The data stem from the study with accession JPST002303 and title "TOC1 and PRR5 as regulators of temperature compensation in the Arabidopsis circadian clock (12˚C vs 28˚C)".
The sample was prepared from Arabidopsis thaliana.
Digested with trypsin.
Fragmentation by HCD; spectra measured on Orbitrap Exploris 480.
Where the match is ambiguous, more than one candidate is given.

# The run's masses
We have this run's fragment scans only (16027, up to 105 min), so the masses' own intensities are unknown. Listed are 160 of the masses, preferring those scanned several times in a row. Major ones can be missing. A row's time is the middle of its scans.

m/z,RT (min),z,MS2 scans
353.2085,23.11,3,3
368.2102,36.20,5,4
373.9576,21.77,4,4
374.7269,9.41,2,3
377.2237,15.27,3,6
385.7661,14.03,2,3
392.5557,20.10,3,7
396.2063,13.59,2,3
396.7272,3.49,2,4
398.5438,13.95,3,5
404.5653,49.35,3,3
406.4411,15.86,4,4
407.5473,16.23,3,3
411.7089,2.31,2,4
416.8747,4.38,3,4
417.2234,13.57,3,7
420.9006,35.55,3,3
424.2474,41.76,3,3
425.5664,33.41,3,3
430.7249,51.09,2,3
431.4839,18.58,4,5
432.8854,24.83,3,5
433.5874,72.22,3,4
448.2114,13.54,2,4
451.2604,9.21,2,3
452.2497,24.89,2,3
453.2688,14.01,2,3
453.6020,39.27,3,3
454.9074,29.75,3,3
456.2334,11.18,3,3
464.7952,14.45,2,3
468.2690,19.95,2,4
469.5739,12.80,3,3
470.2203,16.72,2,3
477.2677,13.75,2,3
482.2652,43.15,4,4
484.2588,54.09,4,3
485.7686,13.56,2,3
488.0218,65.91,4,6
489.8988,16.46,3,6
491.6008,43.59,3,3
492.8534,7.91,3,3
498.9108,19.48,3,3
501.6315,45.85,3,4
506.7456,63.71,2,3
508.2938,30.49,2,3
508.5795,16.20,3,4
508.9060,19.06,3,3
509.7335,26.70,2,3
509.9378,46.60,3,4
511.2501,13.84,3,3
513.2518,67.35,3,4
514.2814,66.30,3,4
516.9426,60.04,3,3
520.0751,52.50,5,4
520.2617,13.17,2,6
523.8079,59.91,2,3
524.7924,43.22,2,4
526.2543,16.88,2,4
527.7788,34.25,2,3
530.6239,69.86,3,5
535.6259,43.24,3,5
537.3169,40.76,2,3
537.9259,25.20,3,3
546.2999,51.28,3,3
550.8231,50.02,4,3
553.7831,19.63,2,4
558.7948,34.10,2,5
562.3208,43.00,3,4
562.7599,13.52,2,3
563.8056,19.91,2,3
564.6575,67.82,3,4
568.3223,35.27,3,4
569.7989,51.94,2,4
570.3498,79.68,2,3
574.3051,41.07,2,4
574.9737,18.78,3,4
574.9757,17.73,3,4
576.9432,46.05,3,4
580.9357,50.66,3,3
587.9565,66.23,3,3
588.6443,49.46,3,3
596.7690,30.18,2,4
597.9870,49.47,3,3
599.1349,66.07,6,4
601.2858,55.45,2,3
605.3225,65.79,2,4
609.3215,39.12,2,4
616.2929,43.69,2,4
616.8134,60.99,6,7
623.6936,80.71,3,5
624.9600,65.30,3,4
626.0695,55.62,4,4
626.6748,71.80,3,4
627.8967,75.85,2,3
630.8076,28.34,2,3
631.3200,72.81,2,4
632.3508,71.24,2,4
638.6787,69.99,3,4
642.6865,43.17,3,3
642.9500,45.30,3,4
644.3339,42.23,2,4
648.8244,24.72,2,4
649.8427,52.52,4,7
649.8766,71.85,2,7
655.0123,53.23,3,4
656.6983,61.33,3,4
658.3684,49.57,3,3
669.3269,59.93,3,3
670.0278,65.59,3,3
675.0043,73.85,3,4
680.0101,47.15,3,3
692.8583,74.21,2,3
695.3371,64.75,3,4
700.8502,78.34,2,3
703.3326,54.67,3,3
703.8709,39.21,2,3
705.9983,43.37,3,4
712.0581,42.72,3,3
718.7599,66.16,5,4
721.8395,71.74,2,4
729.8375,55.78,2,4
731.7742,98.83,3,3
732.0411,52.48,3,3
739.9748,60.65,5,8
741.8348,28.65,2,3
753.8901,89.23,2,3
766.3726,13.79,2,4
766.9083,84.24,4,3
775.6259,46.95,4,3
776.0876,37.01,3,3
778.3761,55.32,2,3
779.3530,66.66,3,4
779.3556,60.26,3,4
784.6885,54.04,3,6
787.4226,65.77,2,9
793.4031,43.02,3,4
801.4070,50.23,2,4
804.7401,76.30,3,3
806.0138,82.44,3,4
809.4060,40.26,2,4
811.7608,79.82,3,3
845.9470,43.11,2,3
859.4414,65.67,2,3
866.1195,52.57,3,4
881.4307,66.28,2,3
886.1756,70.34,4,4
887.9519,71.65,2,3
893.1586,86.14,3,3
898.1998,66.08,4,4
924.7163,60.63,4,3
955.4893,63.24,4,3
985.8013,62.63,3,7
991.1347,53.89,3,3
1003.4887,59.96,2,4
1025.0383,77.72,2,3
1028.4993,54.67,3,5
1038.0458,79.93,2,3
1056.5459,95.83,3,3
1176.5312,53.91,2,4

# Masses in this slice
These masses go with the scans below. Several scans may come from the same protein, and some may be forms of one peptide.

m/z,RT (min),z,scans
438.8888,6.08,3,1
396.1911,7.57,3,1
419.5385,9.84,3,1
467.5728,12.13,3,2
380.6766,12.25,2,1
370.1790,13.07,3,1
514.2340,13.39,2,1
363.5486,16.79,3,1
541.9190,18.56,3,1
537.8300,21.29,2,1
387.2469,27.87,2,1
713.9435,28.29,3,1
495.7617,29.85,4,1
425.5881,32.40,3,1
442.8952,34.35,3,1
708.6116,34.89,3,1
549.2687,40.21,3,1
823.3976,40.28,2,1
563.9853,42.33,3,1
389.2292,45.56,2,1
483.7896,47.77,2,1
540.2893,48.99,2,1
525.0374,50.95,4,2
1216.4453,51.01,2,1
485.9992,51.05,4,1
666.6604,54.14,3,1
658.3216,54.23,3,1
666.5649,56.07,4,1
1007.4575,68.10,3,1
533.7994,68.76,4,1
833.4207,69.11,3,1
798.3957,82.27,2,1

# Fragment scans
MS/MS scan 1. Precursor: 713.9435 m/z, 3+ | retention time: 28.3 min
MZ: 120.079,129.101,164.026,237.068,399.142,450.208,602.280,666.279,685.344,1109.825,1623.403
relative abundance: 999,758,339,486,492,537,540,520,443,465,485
Leading candidate: TC(cam)HPEPC(cam)DSFNESEAGM(ox)R
Confidence: weak
Peak identities: 450.208 y4 | 666.279 y6 | 399.142 b3 | 120.079 immonium F

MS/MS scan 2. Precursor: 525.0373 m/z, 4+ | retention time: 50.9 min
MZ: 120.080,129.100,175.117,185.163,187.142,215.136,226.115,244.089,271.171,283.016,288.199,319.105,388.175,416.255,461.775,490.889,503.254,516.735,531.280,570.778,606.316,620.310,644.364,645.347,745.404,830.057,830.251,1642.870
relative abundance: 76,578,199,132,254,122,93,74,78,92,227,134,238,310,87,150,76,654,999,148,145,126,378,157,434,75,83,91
Leading candidate: GSKDPQQDKVGVITIDQLR
Confidence: strong
Peak identities: 175.117 y1 | 288.199 y2 | 416.255 y3 | 531.280 y4 | 644.364 y5 | 745.404 y6 | 388.175 b4 | 570.778 b11²⁺ | 620.310 b12²⁺ | 271.171 y2-NH3 | 187.142 internal IT-CO | 215.136 internal IT | 226.115 internal PQ | 244.089 internal QD

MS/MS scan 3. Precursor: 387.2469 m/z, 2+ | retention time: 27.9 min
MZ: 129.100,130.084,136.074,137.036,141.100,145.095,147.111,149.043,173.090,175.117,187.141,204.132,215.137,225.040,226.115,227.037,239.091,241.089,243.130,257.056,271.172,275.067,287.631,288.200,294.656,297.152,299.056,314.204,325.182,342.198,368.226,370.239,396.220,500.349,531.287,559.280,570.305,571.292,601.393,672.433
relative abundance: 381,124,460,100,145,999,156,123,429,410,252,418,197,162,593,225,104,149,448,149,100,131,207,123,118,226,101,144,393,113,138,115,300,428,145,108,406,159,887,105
Leading candidate: TATIVLR
Confidence: strong
Peak identities: 175.117 y1 | 288.200 y2 | 500.349 y4 | 601.393 y5 | 672.433 y6 | 173.090 b2 | 271.172 y2-NH3 | 370.239 y3-NH3 | 145.095 a2 | 314.204 internal TIV

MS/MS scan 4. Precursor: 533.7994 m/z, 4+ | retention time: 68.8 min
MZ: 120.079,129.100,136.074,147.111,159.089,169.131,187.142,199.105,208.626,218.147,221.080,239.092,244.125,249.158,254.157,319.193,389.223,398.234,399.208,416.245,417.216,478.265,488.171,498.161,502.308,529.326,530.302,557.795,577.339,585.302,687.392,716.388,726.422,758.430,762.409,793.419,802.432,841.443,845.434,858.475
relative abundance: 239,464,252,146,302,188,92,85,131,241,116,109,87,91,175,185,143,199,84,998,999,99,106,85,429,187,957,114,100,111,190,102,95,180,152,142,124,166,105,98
Leading candidate: RPYIPVDKYLEAGTLPTAK
Confidence: very strong
Peak identities: 147.111 y1 | 218.147 y2 | 319.193 y3 | 416.245 y4 | 208.626 y4²⁺ | 529.326 y5 | 687.392 y7 | 758.430 y8 | 858.475 y16²⁺ | 254.157 b2 | 417.216 b3 | 530.302 b4 | 726.422 b6 | 841.443 b7 | 129.100 y1-H2O | 398.234 y4-H2O | 399.208 b3-H2O | 557.795 b9-H2O²⁺ | 793.419 b14-H2O²⁺ | 389.223 a3 | 502.308 a4 | 199.105 internal PT | 244.125 internal DK | 716.388 internal PVDKYL | 136.074 immonium Y

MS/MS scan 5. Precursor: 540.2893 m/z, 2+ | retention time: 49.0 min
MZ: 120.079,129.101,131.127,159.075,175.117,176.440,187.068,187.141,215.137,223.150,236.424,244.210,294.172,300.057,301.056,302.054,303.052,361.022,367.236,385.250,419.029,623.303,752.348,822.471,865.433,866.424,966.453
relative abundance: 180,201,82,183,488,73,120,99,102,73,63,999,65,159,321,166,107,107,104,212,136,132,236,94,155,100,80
Leading candidate: LTIEEATFR
Confidence: very strong
Peak identities: 175.117 y1 | 623.303 y5 | 752.348 y6 | 865.433 y7 | 215.137 b2 | 187.141 a2 | 120.079 immonium F

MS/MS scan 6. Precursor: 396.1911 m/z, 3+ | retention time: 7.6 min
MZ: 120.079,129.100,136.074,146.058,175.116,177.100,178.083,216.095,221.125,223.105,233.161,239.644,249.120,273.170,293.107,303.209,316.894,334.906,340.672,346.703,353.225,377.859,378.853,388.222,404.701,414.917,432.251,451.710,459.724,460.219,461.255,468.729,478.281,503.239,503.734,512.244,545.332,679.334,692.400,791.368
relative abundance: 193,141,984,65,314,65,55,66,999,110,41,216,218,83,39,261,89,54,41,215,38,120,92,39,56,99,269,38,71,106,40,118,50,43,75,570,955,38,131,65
Leading candidate: YSQQSDFRR
Confidence: very strong
Peak identities: 175.116 y1 | 478.281 y3 | 239.644 y3²⁺ | 340.672 y5²⁺ | 404.701 y6²⁺ | 468.729 y7²⁺ | 512.244 y8²⁺ | 461.255 y3-NH3 | 791.368 y6-NH3 | 459.724 y7-H2O²⁺ | 460.219 y7-NH3²⁺ | 503.239 y8-H2O²⁺ | 503.734 y8-NH3²⁺ | 223.105 a2 | 216.095 internal SQ | 120.079 immonium F | 136.074 immonium Y

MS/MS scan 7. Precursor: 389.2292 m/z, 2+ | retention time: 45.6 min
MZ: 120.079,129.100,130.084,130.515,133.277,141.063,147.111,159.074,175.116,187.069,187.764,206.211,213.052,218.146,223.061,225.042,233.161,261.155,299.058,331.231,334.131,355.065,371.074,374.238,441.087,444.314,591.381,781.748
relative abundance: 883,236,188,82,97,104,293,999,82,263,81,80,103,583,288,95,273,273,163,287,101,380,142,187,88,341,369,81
Leading candidate: DAFLLAK
Confidence: very strong
Peak identities: 147.111 y1 | 218.146 y2 | 331.231 y3 | 444.314 y4 | 591.381 y5 | 187.069 b2 | 334.131 b3 | 129.100 y1-H2O | 130.084 y1-NH3 | 159.074 a2 | 233.161 internal FL-CO | 261.155 internal FL | 374.238 internal FLL | 120.079 immonium F

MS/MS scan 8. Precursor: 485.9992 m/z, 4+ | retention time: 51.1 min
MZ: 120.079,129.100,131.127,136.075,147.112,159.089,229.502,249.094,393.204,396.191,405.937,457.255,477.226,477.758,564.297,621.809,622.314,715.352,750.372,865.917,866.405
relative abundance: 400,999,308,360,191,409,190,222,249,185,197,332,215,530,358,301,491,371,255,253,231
Leading candidate: LPGSSAWDVDKGNPWRR
Confidence: strong
Peak identities: 393.204 y6²⁺ | 457.255 y7²⁺ | 564.297 y9²⁺ | 621.809 y10²⁺ | 750.372 y12²⁺ | 865.917 y15²⁺ | 159.089 immonium W

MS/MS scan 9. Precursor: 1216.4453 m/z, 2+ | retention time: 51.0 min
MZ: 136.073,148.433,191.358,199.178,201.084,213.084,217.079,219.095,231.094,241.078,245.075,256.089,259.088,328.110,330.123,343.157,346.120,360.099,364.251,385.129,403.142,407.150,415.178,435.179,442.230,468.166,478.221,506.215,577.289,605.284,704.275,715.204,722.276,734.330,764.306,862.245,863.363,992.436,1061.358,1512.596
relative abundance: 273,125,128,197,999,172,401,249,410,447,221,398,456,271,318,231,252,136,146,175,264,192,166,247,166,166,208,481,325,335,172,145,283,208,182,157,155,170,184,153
Leading candidate: YGVDAVEEEDDDEDETEGSEEA
Confidence: strong
Peak identities: 219.095 y2 | 722.276 y7 | 435.179 b4 | 506.215 b5 | 605.284 b6 | 734.330 b7 | 863.363 b8 | 992.436 b9 | 201.084 y2-H2O | 330.123 y3-H2O | 704.275 y7-H2O | 478.221 a5 | 577.289 a6 | 328.110 internal DET-H2O | 343.157 internal GVDA | 346.120 internal DET | 360.099 internal EDD | 403.142 internal EGSE | 415.178 internal DAVE | 136.073 immonium Y

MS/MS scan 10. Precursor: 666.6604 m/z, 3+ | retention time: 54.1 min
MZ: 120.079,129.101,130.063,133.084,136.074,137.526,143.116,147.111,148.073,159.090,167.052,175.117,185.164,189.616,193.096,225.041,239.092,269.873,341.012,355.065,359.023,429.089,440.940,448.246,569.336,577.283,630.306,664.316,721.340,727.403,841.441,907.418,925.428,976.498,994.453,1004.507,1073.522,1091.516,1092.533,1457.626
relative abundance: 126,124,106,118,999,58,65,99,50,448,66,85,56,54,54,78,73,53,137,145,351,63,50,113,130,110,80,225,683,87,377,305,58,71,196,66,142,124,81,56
Leading candidate: ALRLDTGNYSWGSEATTR
Confidence: very strong
Peak identities: 175.117 y1 | 448.246 y4 | 577.283 y5 | 664.316 y6 | 721.340 y7 | 907.418 y8 | 994.453 y9 | 569.336 b5 | 727.403 b7 | 841.441 b8 | 1004.507 b9 | 1073.522 b10-H2O | 630.306 b11-H2O²⁺ | 136.074 immonium Y | 159.090 immonium W

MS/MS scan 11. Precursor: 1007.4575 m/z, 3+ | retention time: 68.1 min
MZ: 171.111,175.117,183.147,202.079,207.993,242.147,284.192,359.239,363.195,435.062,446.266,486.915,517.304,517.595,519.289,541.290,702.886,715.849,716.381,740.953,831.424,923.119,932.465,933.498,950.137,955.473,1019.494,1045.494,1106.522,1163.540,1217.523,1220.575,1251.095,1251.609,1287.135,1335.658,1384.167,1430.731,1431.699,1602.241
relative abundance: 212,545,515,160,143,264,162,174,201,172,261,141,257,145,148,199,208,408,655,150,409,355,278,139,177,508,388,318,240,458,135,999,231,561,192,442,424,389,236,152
Leading candidate: AVIQESDDSWGAEDSPIGGSSTDAQASALR
Confidence: strong
Peak identities: 175.117 y1 | 359.239 y3 | 446.266 y4 | 517.304 y5 | 831.424 y8 | 932.465 y9 | 1019.494 y10 | 1106.522 y11 | 1163.540 y12 | 1220.575 y13 | 1430.731 y15 | 715.849 y15²⁺ | 171.111 b2 | 284.192 b3 | 541.290 b5 | 202.079 internal GGS

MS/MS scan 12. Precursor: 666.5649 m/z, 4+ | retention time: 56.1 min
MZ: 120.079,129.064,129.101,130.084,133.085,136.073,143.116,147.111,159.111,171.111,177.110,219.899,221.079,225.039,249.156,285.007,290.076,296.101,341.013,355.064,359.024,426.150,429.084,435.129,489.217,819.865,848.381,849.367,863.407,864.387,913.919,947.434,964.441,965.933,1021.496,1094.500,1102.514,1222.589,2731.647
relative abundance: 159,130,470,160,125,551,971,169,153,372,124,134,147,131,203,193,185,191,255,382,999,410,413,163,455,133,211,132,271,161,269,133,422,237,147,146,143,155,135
Leading candidate: AVEC(cam)YITTSSEAEKFVC(cam)AKPC(cam)GR
Confidence: strong
Peak identities: 489.217 y4 | 848.381 y7 | 1094.500 y9 | 913.919 y16²⁺ | 964.441 y17²⁺ | 1102.514 y19²⁺ | 171.111 b2 | 143.116 a2 | 120.079 immonium F | 136.073 immonium Y

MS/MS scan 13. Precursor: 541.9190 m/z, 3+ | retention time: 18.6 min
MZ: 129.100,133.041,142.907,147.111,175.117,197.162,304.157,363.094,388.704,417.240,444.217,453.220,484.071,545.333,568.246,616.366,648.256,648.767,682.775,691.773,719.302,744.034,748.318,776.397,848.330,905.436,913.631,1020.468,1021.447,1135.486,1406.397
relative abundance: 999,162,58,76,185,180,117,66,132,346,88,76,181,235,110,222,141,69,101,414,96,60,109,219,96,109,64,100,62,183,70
Leading candidate: KLSC(cam)DDEC(cam)AKLER
Confidence: very strong
Peak identities: 175.117 y1 | 304.157 y2 | 417.240 y3 | 545.333 y4 | 616.366 y5 | 776.397 y6 | 388.704 y6²⁺ | 905.436 y7 | 453.220 y7²⁺ | 1020.468 y8 | 1135.486 y9 | 568.246 y9²⁺ | 648.256 y10²⁺ | 691.773 y11²⁺ | 748.318 y12²⁺ | 848.330 b7 | 444.217 y7-H2O²⁺ | 682.775 y11-H2O²⁺ | 363.094 internal SC(cam)D | 133.041 immonium C(cam)

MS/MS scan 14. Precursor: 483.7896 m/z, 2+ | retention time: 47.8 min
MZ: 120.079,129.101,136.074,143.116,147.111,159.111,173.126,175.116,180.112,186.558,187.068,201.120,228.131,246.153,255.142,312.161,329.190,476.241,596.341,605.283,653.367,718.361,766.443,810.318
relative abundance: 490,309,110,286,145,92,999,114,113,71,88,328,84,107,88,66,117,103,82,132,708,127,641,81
Leading candidate: SILGGPLGPR
Confidence: very strong
Peak identities: 175.116 y1 | 329.190 y3 | 596.341 y6 | 653.367 y7 | 766.443 y8 | 201.120 b2 | 255.142 y2-NH3 | 312.161 y3-NH3 | 173.126 a2 | 228.131 internal LGG

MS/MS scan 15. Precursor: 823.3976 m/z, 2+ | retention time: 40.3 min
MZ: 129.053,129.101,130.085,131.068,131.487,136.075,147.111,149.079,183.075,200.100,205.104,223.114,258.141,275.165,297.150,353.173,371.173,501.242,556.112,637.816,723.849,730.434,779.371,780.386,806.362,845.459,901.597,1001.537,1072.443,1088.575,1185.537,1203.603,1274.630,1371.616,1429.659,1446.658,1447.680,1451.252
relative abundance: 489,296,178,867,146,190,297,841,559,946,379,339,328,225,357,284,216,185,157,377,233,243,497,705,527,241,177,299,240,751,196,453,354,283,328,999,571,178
Leading candidate: AQGDADSGVDRLWQK
Confidence: very strong
Peak identities: 147.111 y1 | 275.165 y2 | 730.434 y5 | 845.459 y6 | 1001.537 y8 | 1088.575 y9 | 1203.603 y10 | 1274.630 y11 | 637.816 y11²⁺ | 1446.658 y13 | 723.849 y13²⁺ | 200.100 b2 | 1072.443 b11 | 1185.537 b12 | 1371.616 b13 | 129.101 y1-H2O | 130.085 y1-NH3 | 258.141 y2-NH3 | 1429.659 y13-NH3 | 779.371 y14-NH3²⁺ | 183.075 b2-NH3

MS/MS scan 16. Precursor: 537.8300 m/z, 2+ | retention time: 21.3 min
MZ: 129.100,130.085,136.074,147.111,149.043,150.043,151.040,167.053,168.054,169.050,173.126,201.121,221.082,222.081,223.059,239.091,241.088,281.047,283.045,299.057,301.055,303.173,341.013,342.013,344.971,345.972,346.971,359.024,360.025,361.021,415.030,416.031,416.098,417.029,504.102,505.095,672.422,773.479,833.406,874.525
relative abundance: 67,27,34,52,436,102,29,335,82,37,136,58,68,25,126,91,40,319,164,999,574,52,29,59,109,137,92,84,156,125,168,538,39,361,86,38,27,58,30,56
Leading candidate: SLTTVQGLKK
Confidence: strong
Peak identities: 147.111 y1 | 773.479 y7 | 874.525 y8 | 201.121 b2 | 130.085 y1-NH3 | 173.126 a2

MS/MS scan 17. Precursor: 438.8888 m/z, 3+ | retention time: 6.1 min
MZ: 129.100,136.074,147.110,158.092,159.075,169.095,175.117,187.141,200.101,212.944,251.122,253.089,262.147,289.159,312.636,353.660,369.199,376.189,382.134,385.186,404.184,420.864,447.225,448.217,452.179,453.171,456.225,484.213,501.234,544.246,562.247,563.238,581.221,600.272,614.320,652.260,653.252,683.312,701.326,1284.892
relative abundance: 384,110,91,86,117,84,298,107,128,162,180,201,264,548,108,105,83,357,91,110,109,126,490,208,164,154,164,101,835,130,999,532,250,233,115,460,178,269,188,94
Leading candidate: RNNASGTLPDNR
Confidence: very strong
Peak identities: 175.117 y1 | 289.159 y2 | 404.184 y3 | 501.234 y4 | 251.122 y4²⁺ | 614.320 y5 | 385.186 b3 | 456.225 b4 | 600.272 b6 | 701.326 b7 | 158.092 y1-NH3 | 484.213 y4-NH3 | 683.312 b7-H2O | 447.225 b9-H2O²⁺ | 562.247 b11-NH3²⁺

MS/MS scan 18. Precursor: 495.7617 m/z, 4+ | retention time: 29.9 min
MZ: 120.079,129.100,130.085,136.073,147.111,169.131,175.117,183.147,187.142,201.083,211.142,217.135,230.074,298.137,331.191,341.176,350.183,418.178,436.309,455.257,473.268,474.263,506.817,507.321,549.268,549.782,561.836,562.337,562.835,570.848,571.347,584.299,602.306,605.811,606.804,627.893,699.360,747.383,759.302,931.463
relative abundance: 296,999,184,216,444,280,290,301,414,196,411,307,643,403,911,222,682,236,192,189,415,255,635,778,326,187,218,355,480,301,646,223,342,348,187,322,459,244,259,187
Leading candidate: M(ox)RNPDEKPLIAPEAAPSK
Confidence: strong
Peak identities: 147.111 y1 | 331.191 y3 | 473.268 y5 | 602.306 y6 | 699.360 y7 | 350.183 y7²⁺ | 418.178 b3 | 759.302 b6 | 549.268 b9²⁺ | 605.811 b10²⁺ | 129.100 y1-H2O | 130.085 y1-NH3 | 455.257 y5-H2O | 584.299 y6-H2O | 341.176 y7-H2O²⁺ | 201.083 b3-NH3²⁺ | 298.137 internal APE

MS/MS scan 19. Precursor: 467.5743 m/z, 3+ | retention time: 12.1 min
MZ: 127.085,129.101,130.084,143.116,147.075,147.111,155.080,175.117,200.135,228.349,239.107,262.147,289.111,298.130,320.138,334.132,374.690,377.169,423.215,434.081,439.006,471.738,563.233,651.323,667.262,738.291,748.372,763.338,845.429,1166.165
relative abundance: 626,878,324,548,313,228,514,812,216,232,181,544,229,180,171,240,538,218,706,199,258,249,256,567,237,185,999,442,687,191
Leading candidate: SSNIGPPPPNQHR
Confidence: strong
Peak identities: 175.117 y1 | 651.323 y5 | 748.372 y6 | 374.690 y6²⁺ | 845.429 y7 | 423.215 y7²⁺ | 471.738 y8²⁺ | 289.111 b3 | 147.075 a2 | 127.085 internal GP-CO | 155.080 internal GP

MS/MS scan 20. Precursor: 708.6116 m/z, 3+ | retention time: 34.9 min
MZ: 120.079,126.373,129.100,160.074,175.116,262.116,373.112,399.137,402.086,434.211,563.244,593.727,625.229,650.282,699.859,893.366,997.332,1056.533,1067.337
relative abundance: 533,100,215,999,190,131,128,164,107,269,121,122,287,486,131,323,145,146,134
Leading candidate: TC(cam)HPEPC(cam)DSFNESEAGMR
Confidence: strong
Peak identities: 175.116 y1 | 434.211 y4 | 650.282 y6 | 893.366 y8 | 399.137 b3 | 625.229 b5 | 997.332 b8 | 262.116 internal FN | 373.112 internal PC(cam)D | 120.079 immonium F

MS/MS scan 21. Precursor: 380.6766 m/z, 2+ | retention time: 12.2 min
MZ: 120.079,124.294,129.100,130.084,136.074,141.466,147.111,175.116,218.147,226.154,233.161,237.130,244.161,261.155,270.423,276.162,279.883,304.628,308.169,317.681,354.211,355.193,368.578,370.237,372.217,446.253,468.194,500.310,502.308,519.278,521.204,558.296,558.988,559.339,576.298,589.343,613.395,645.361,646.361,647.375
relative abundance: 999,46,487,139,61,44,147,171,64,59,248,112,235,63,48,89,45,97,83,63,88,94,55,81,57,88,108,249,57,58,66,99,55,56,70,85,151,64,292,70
Leading candidate: DSDAPGAK
Confidence: strong
Peak identities: 147.111 y1 | 218.147 y2 | 372.217 y4 | 558.296 y6 | 130.084 y1-NH3 | 354.211 y4-H2O | 355.193 y4-NH3

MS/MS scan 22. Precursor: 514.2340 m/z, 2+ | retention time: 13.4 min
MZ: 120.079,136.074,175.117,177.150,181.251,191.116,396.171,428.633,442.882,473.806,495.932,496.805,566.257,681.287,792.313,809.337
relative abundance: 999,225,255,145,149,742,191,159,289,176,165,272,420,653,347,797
Leading candidate: AFQDYNNR
Confidence: strong
Peak identities: 175.117 y1 | 566.257 y4 | 681.287 y5 | 792.313 y6-NH3 | 396.171 y6-H2O²⁺ | 191.116 a2 | 120.079 immonium F | 136.074 immonium Y

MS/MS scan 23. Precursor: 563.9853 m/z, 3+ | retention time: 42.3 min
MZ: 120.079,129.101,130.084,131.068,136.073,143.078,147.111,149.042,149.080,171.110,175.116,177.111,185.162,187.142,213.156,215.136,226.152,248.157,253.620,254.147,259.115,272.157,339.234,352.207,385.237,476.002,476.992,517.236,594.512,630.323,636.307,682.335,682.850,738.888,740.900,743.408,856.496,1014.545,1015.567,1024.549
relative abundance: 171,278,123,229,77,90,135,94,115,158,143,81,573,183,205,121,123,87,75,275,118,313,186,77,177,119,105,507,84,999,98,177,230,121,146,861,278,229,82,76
Leading candidate: no peptide assigned

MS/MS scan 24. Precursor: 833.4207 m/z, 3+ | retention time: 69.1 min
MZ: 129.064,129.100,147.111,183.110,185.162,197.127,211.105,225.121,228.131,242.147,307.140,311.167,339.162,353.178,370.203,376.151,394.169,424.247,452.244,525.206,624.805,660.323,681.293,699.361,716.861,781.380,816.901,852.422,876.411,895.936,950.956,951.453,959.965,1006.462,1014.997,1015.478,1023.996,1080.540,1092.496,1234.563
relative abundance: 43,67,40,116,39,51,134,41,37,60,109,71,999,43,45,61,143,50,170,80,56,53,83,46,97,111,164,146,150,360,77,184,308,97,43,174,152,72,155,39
Leading candidate: EHLLSAETKGLLC(cam)RDMSPDGLR
Confidence: weak
Peak identities: 660.323 y11²⁺ | 716.861 y12²⁺ | 959.965 y17²⁺ | 950.956 y17-H2O²⁺ | 951.453 y17-NH3²⁺

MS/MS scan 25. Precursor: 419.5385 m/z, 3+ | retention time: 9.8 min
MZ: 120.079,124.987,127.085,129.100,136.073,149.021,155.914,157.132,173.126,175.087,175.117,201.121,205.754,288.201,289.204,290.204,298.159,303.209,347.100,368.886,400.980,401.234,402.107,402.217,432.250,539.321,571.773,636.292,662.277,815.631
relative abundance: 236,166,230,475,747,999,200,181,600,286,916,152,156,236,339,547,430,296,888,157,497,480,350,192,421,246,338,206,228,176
Leading candidate: NFREDYEKR
Confidence: very strong
Peak identities: 175.117 y1 | 303.209 y2 | 432.250 y3 | 298.159 y4²⁺ | 571.773 y8²⁺ | 662.277 b5 | 120.079 immonium F | 136.073 immonium Y

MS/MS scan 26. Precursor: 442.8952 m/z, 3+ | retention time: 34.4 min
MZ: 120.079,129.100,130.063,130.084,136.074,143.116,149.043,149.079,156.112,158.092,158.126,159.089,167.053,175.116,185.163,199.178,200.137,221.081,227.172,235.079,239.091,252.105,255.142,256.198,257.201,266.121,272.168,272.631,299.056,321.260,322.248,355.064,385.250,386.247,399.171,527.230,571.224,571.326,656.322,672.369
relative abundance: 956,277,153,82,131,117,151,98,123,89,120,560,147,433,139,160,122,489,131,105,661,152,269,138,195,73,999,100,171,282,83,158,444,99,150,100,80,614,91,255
Leading candidate: FNHQQTWIPR
Confidence: very strong
Peak identities: 175.116 y1 | 272.168 y2 | 385.250 y3 | 571.326 y4 | 672.369 y5 | 399.171 b3 | 527.230 b4 | 158.092 y1-NH3 | 255.142 y2-NH3 | 252.105 internal NH | 266.121 internal HQ | 120.079 immonium F | 159.089 immonium W

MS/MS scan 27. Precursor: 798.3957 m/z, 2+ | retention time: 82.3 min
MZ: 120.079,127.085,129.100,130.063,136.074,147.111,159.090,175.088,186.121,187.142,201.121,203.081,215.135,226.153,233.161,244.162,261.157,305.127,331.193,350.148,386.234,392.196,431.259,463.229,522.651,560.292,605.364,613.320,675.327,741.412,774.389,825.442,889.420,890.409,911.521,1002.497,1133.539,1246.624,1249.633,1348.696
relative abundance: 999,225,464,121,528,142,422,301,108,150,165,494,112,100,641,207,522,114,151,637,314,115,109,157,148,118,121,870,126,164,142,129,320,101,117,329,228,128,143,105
Leading candidate: AMFLMIDVDENVAK
Confidence: very strong
Peak identities: 147.111 y1 | 431.259 y4 | 560.292 y5 | 675.327 y6 | 774.389 y7 | 889.420 y8 | 1002.497 y9 | 1133.539 y10 | 1246.624 y11 | 203.081 b2 | 350.148 b3 | 463.229 b4 | 129.100 y1-H2O | 201.121 y2-NH3 | 175.088 a2 | 233.161 internal FL-CO | 261.157 internal FL | 392.196 internal MFL | 120.079 immonium F

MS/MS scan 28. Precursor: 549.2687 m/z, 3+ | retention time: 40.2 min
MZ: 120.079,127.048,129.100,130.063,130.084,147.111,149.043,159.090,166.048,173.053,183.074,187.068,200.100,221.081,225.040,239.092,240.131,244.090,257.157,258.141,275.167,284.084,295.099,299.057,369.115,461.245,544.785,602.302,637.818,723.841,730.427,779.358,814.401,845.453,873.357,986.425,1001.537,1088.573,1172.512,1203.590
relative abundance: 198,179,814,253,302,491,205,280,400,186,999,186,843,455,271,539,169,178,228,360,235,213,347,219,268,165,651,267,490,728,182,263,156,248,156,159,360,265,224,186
The same neutral mass as scan 15, at another charge and at about the same time. Recurring here: that scan's y2, y5, y6, y8, y9, y10, y11²⁺ and y13²⁺.
Leading candidate: AQGDADSGVDRLWQK
Confidence: very strong
Peak identities: 147.111 y1 | 275.167 y2 | 461.245 y3 | 730.427 y5 | 845.453 y6 | 1001.537 y8 | 1088.573 y9 | 544.785 y9²⁺ | 1203.590 y10 | 602.302 y10²⁺ | 637.818 y11²⁺ | 723.841 y13²⁺ | 200.100 b2 | 129.100 y1-H2O | 130.084 y1-NH3 | 257.157 y2-H2O | 258.141 y2-NH3 | 779.358 y14-NH3²⁺ | 183.074 b2-NH3 | 173.053 internal GD | 187.068 internal DA | 244.090 internal GDA | 159.090 immonium W

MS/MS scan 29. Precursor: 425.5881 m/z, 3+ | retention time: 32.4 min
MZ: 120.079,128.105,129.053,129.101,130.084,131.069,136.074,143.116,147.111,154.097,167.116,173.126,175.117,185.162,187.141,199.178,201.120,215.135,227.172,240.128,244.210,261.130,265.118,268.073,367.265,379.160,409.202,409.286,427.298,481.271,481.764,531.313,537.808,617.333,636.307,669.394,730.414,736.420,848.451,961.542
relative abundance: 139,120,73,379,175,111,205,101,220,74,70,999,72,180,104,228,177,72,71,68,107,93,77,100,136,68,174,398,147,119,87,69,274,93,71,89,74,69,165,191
Leading candidate: TVILYRPSPTK
Confidence: moderate
Peak identities: 147.111 y1 | 848.451 y7 | 961.542 y8 | 481.271 y8²⁺ | 537.808 y9²⁺ | 201.120 b2 | 129.101 y1-H2O | 130.084 y1-NH3 | 173.126 a2 | 199.178 internal IL-CO | 227.172 internal IL | 136.074 immonium Y

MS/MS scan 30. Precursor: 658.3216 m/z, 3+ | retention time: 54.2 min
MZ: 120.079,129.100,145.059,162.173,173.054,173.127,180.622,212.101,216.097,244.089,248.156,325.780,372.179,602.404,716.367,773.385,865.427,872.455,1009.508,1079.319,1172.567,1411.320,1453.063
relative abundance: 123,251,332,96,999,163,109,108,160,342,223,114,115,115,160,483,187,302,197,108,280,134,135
Leading candidate: DGASGGVASVYHVGPQGWTK
Confidence: strong
Peak identities: 248.156 y2 | 716.367 y6 | 773.385 y7 | 872.455 y8 | 1009.508 y9 | 1172.567 y10 | 865.427 y17²⁺ | 173.054 b2 | 244.089 b3 | 129.100 y1-H2O | 145.059 a2 | 216.097 a3

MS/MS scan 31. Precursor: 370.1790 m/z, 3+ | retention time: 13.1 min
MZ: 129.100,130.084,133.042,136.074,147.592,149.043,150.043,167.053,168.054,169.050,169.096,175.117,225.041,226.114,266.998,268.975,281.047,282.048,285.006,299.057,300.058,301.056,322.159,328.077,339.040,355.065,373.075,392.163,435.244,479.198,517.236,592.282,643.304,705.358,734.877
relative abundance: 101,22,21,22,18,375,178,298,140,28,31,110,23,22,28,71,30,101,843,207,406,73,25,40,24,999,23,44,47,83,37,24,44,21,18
Leading candidate: C(cam)DKLLSC(cam)GR
Confidence: strong
Peak identities: 175.117 y1 | 392.163 y3 | 479.198 y4 | 592.282 y5 | 705.358 y6 | 517.236 b4 | 133.042 a1

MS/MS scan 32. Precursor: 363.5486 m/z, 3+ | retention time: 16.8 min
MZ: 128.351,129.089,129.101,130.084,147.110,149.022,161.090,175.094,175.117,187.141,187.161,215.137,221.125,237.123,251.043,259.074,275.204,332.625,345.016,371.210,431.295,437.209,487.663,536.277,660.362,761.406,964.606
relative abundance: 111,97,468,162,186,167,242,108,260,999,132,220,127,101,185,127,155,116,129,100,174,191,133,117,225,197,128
Leading candidate: TLLTNDGVKK
Confidence: very strong
Peak identities: 147.110 y1 | 275.204 y2 | 431.295 y4 | 660.362 y6 | 761.406 y7 | 215.137 b2 | 129.101 y1-H2O | 130.084 y1-NH3 | 187.141 a2

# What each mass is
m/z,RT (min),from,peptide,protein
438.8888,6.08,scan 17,RNNASGTLPDNR,NFXL1
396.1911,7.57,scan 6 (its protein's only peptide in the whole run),YSQQSDFRR,TIC214 (rests on one peptide)
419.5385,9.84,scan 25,NFREDYEKR,PPI1
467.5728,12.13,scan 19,SSNIGPPPPNQHR,NFXL1
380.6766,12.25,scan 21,DSDAPGAK,MBG8.21
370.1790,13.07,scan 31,C(cam)DKLLSC(cam)GR,NFXL1
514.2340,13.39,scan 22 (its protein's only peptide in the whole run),AFQDYNNR,HCF173 (rests on one peptide)
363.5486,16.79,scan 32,TLLTNDGVKK,At2g36290 (Q84VY8)
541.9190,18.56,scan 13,KLSC(cam)DDEC(cam)AKLER,NFXL1
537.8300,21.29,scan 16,SLTTVQGLKK,MBG8.21 (or a close relative)
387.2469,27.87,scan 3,TATIVLR,CCT7
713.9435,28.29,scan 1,TC(cam)HPEPC(cam)DSFNESEAGM(ox)R (uncertain),"NFXL1, if the peptide is right"
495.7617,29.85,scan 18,M(ox)RNPDEKPLIAPEAAPSK,PPI1
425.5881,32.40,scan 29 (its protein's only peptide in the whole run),TVILYRPSPTK (uncertain),"D-ribulose kinase (A0A7G2EC68), if the peptide is right (rests on one peptide)"
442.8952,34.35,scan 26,FNHQQTWIPR,NFXL1
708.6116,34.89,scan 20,TC(cam)HPEPC(cam)DSFNESEAGMR,NFXL1
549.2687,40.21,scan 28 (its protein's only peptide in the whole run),AQGDADSGVDRLWQK,RPS21B (or a close relative) (rests on one peptide)
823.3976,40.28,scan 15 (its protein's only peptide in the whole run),AQGDADSGVDRLWQK,RPS21B (or a close relative) (rests on one peptide)
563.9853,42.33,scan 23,not assigned,-
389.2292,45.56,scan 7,DAFLLAK,RPT5B
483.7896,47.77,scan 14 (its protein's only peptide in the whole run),SILGGPLGPR,FHA2 (or a close relative) (rests on one peptide)
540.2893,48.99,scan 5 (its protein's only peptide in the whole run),LTIEEATFR,Calcium-binding EF hand family protein (A0A654ECX6) (rests on one peptide)
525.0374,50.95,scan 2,GSKDPQQDKVGVITIDQLR,RPL11
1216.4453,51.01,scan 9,YGVDAVEEEDDDEDETEGSEEA,RPL4
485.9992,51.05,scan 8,LPGSSAWDVDKGNPWRR,NFXL1
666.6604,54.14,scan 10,ALRLDTGNYSWGSEATTR,RPS8A
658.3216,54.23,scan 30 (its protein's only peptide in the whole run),DGASGGVASVYHVGPQGWTK,PBE2 (rests on one peptide)
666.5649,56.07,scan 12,AVEC(cam)YITTSSEAEKFVC(cam)AKPC(cam)GR,NFXL1
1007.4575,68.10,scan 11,AVIQESDDSWGAEDSPIGGSSTDAQASALR,NFXL1
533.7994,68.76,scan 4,RPYIPVDKYLEAGTLPTAK,ATPC1
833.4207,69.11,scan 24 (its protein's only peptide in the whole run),EHLLSAETKGLLC(cam)RDMSPDGLR (uncertain),"VPS36, if the peptide is right (rests on one peptide)"
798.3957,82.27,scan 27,AMFLMIDVDENVAK,RPL4

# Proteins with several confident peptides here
- Scans 8, 11, 12, 13, 17, 19, 20, 26 and 31: 9 peptides of NF-X1-type zinc finger protein NFXL1 (NFXL1, Q9SY59). These scans cover residues 17-26, 80-92, 165-176, 384-392, 546-568, 729-746, 844-856 and 1078-1124 of its 1188 residues. Scan 1 may belong here too.
- Scans 9 and 27: 2 peptides of Large ribosomal subunit protein uL4c (RPL4, O50061). These scans cover residues 207-220 and 261-282 of its 282 residues.
- Scans 16 and 21: 2 peptides of AT5g54940/MBG8_21 (MBG8.21, Q9FFT6). These scans cover residues 20-27 and 42-51 of its 112 residues. 1 of the peptides could also come from a close relative.
- Scans 18 and 25: 2 peptides of Proton pump-interactor 1 (PPI1, O23144). These scans cover residues 356-364 and 380-397 of its 612 residues.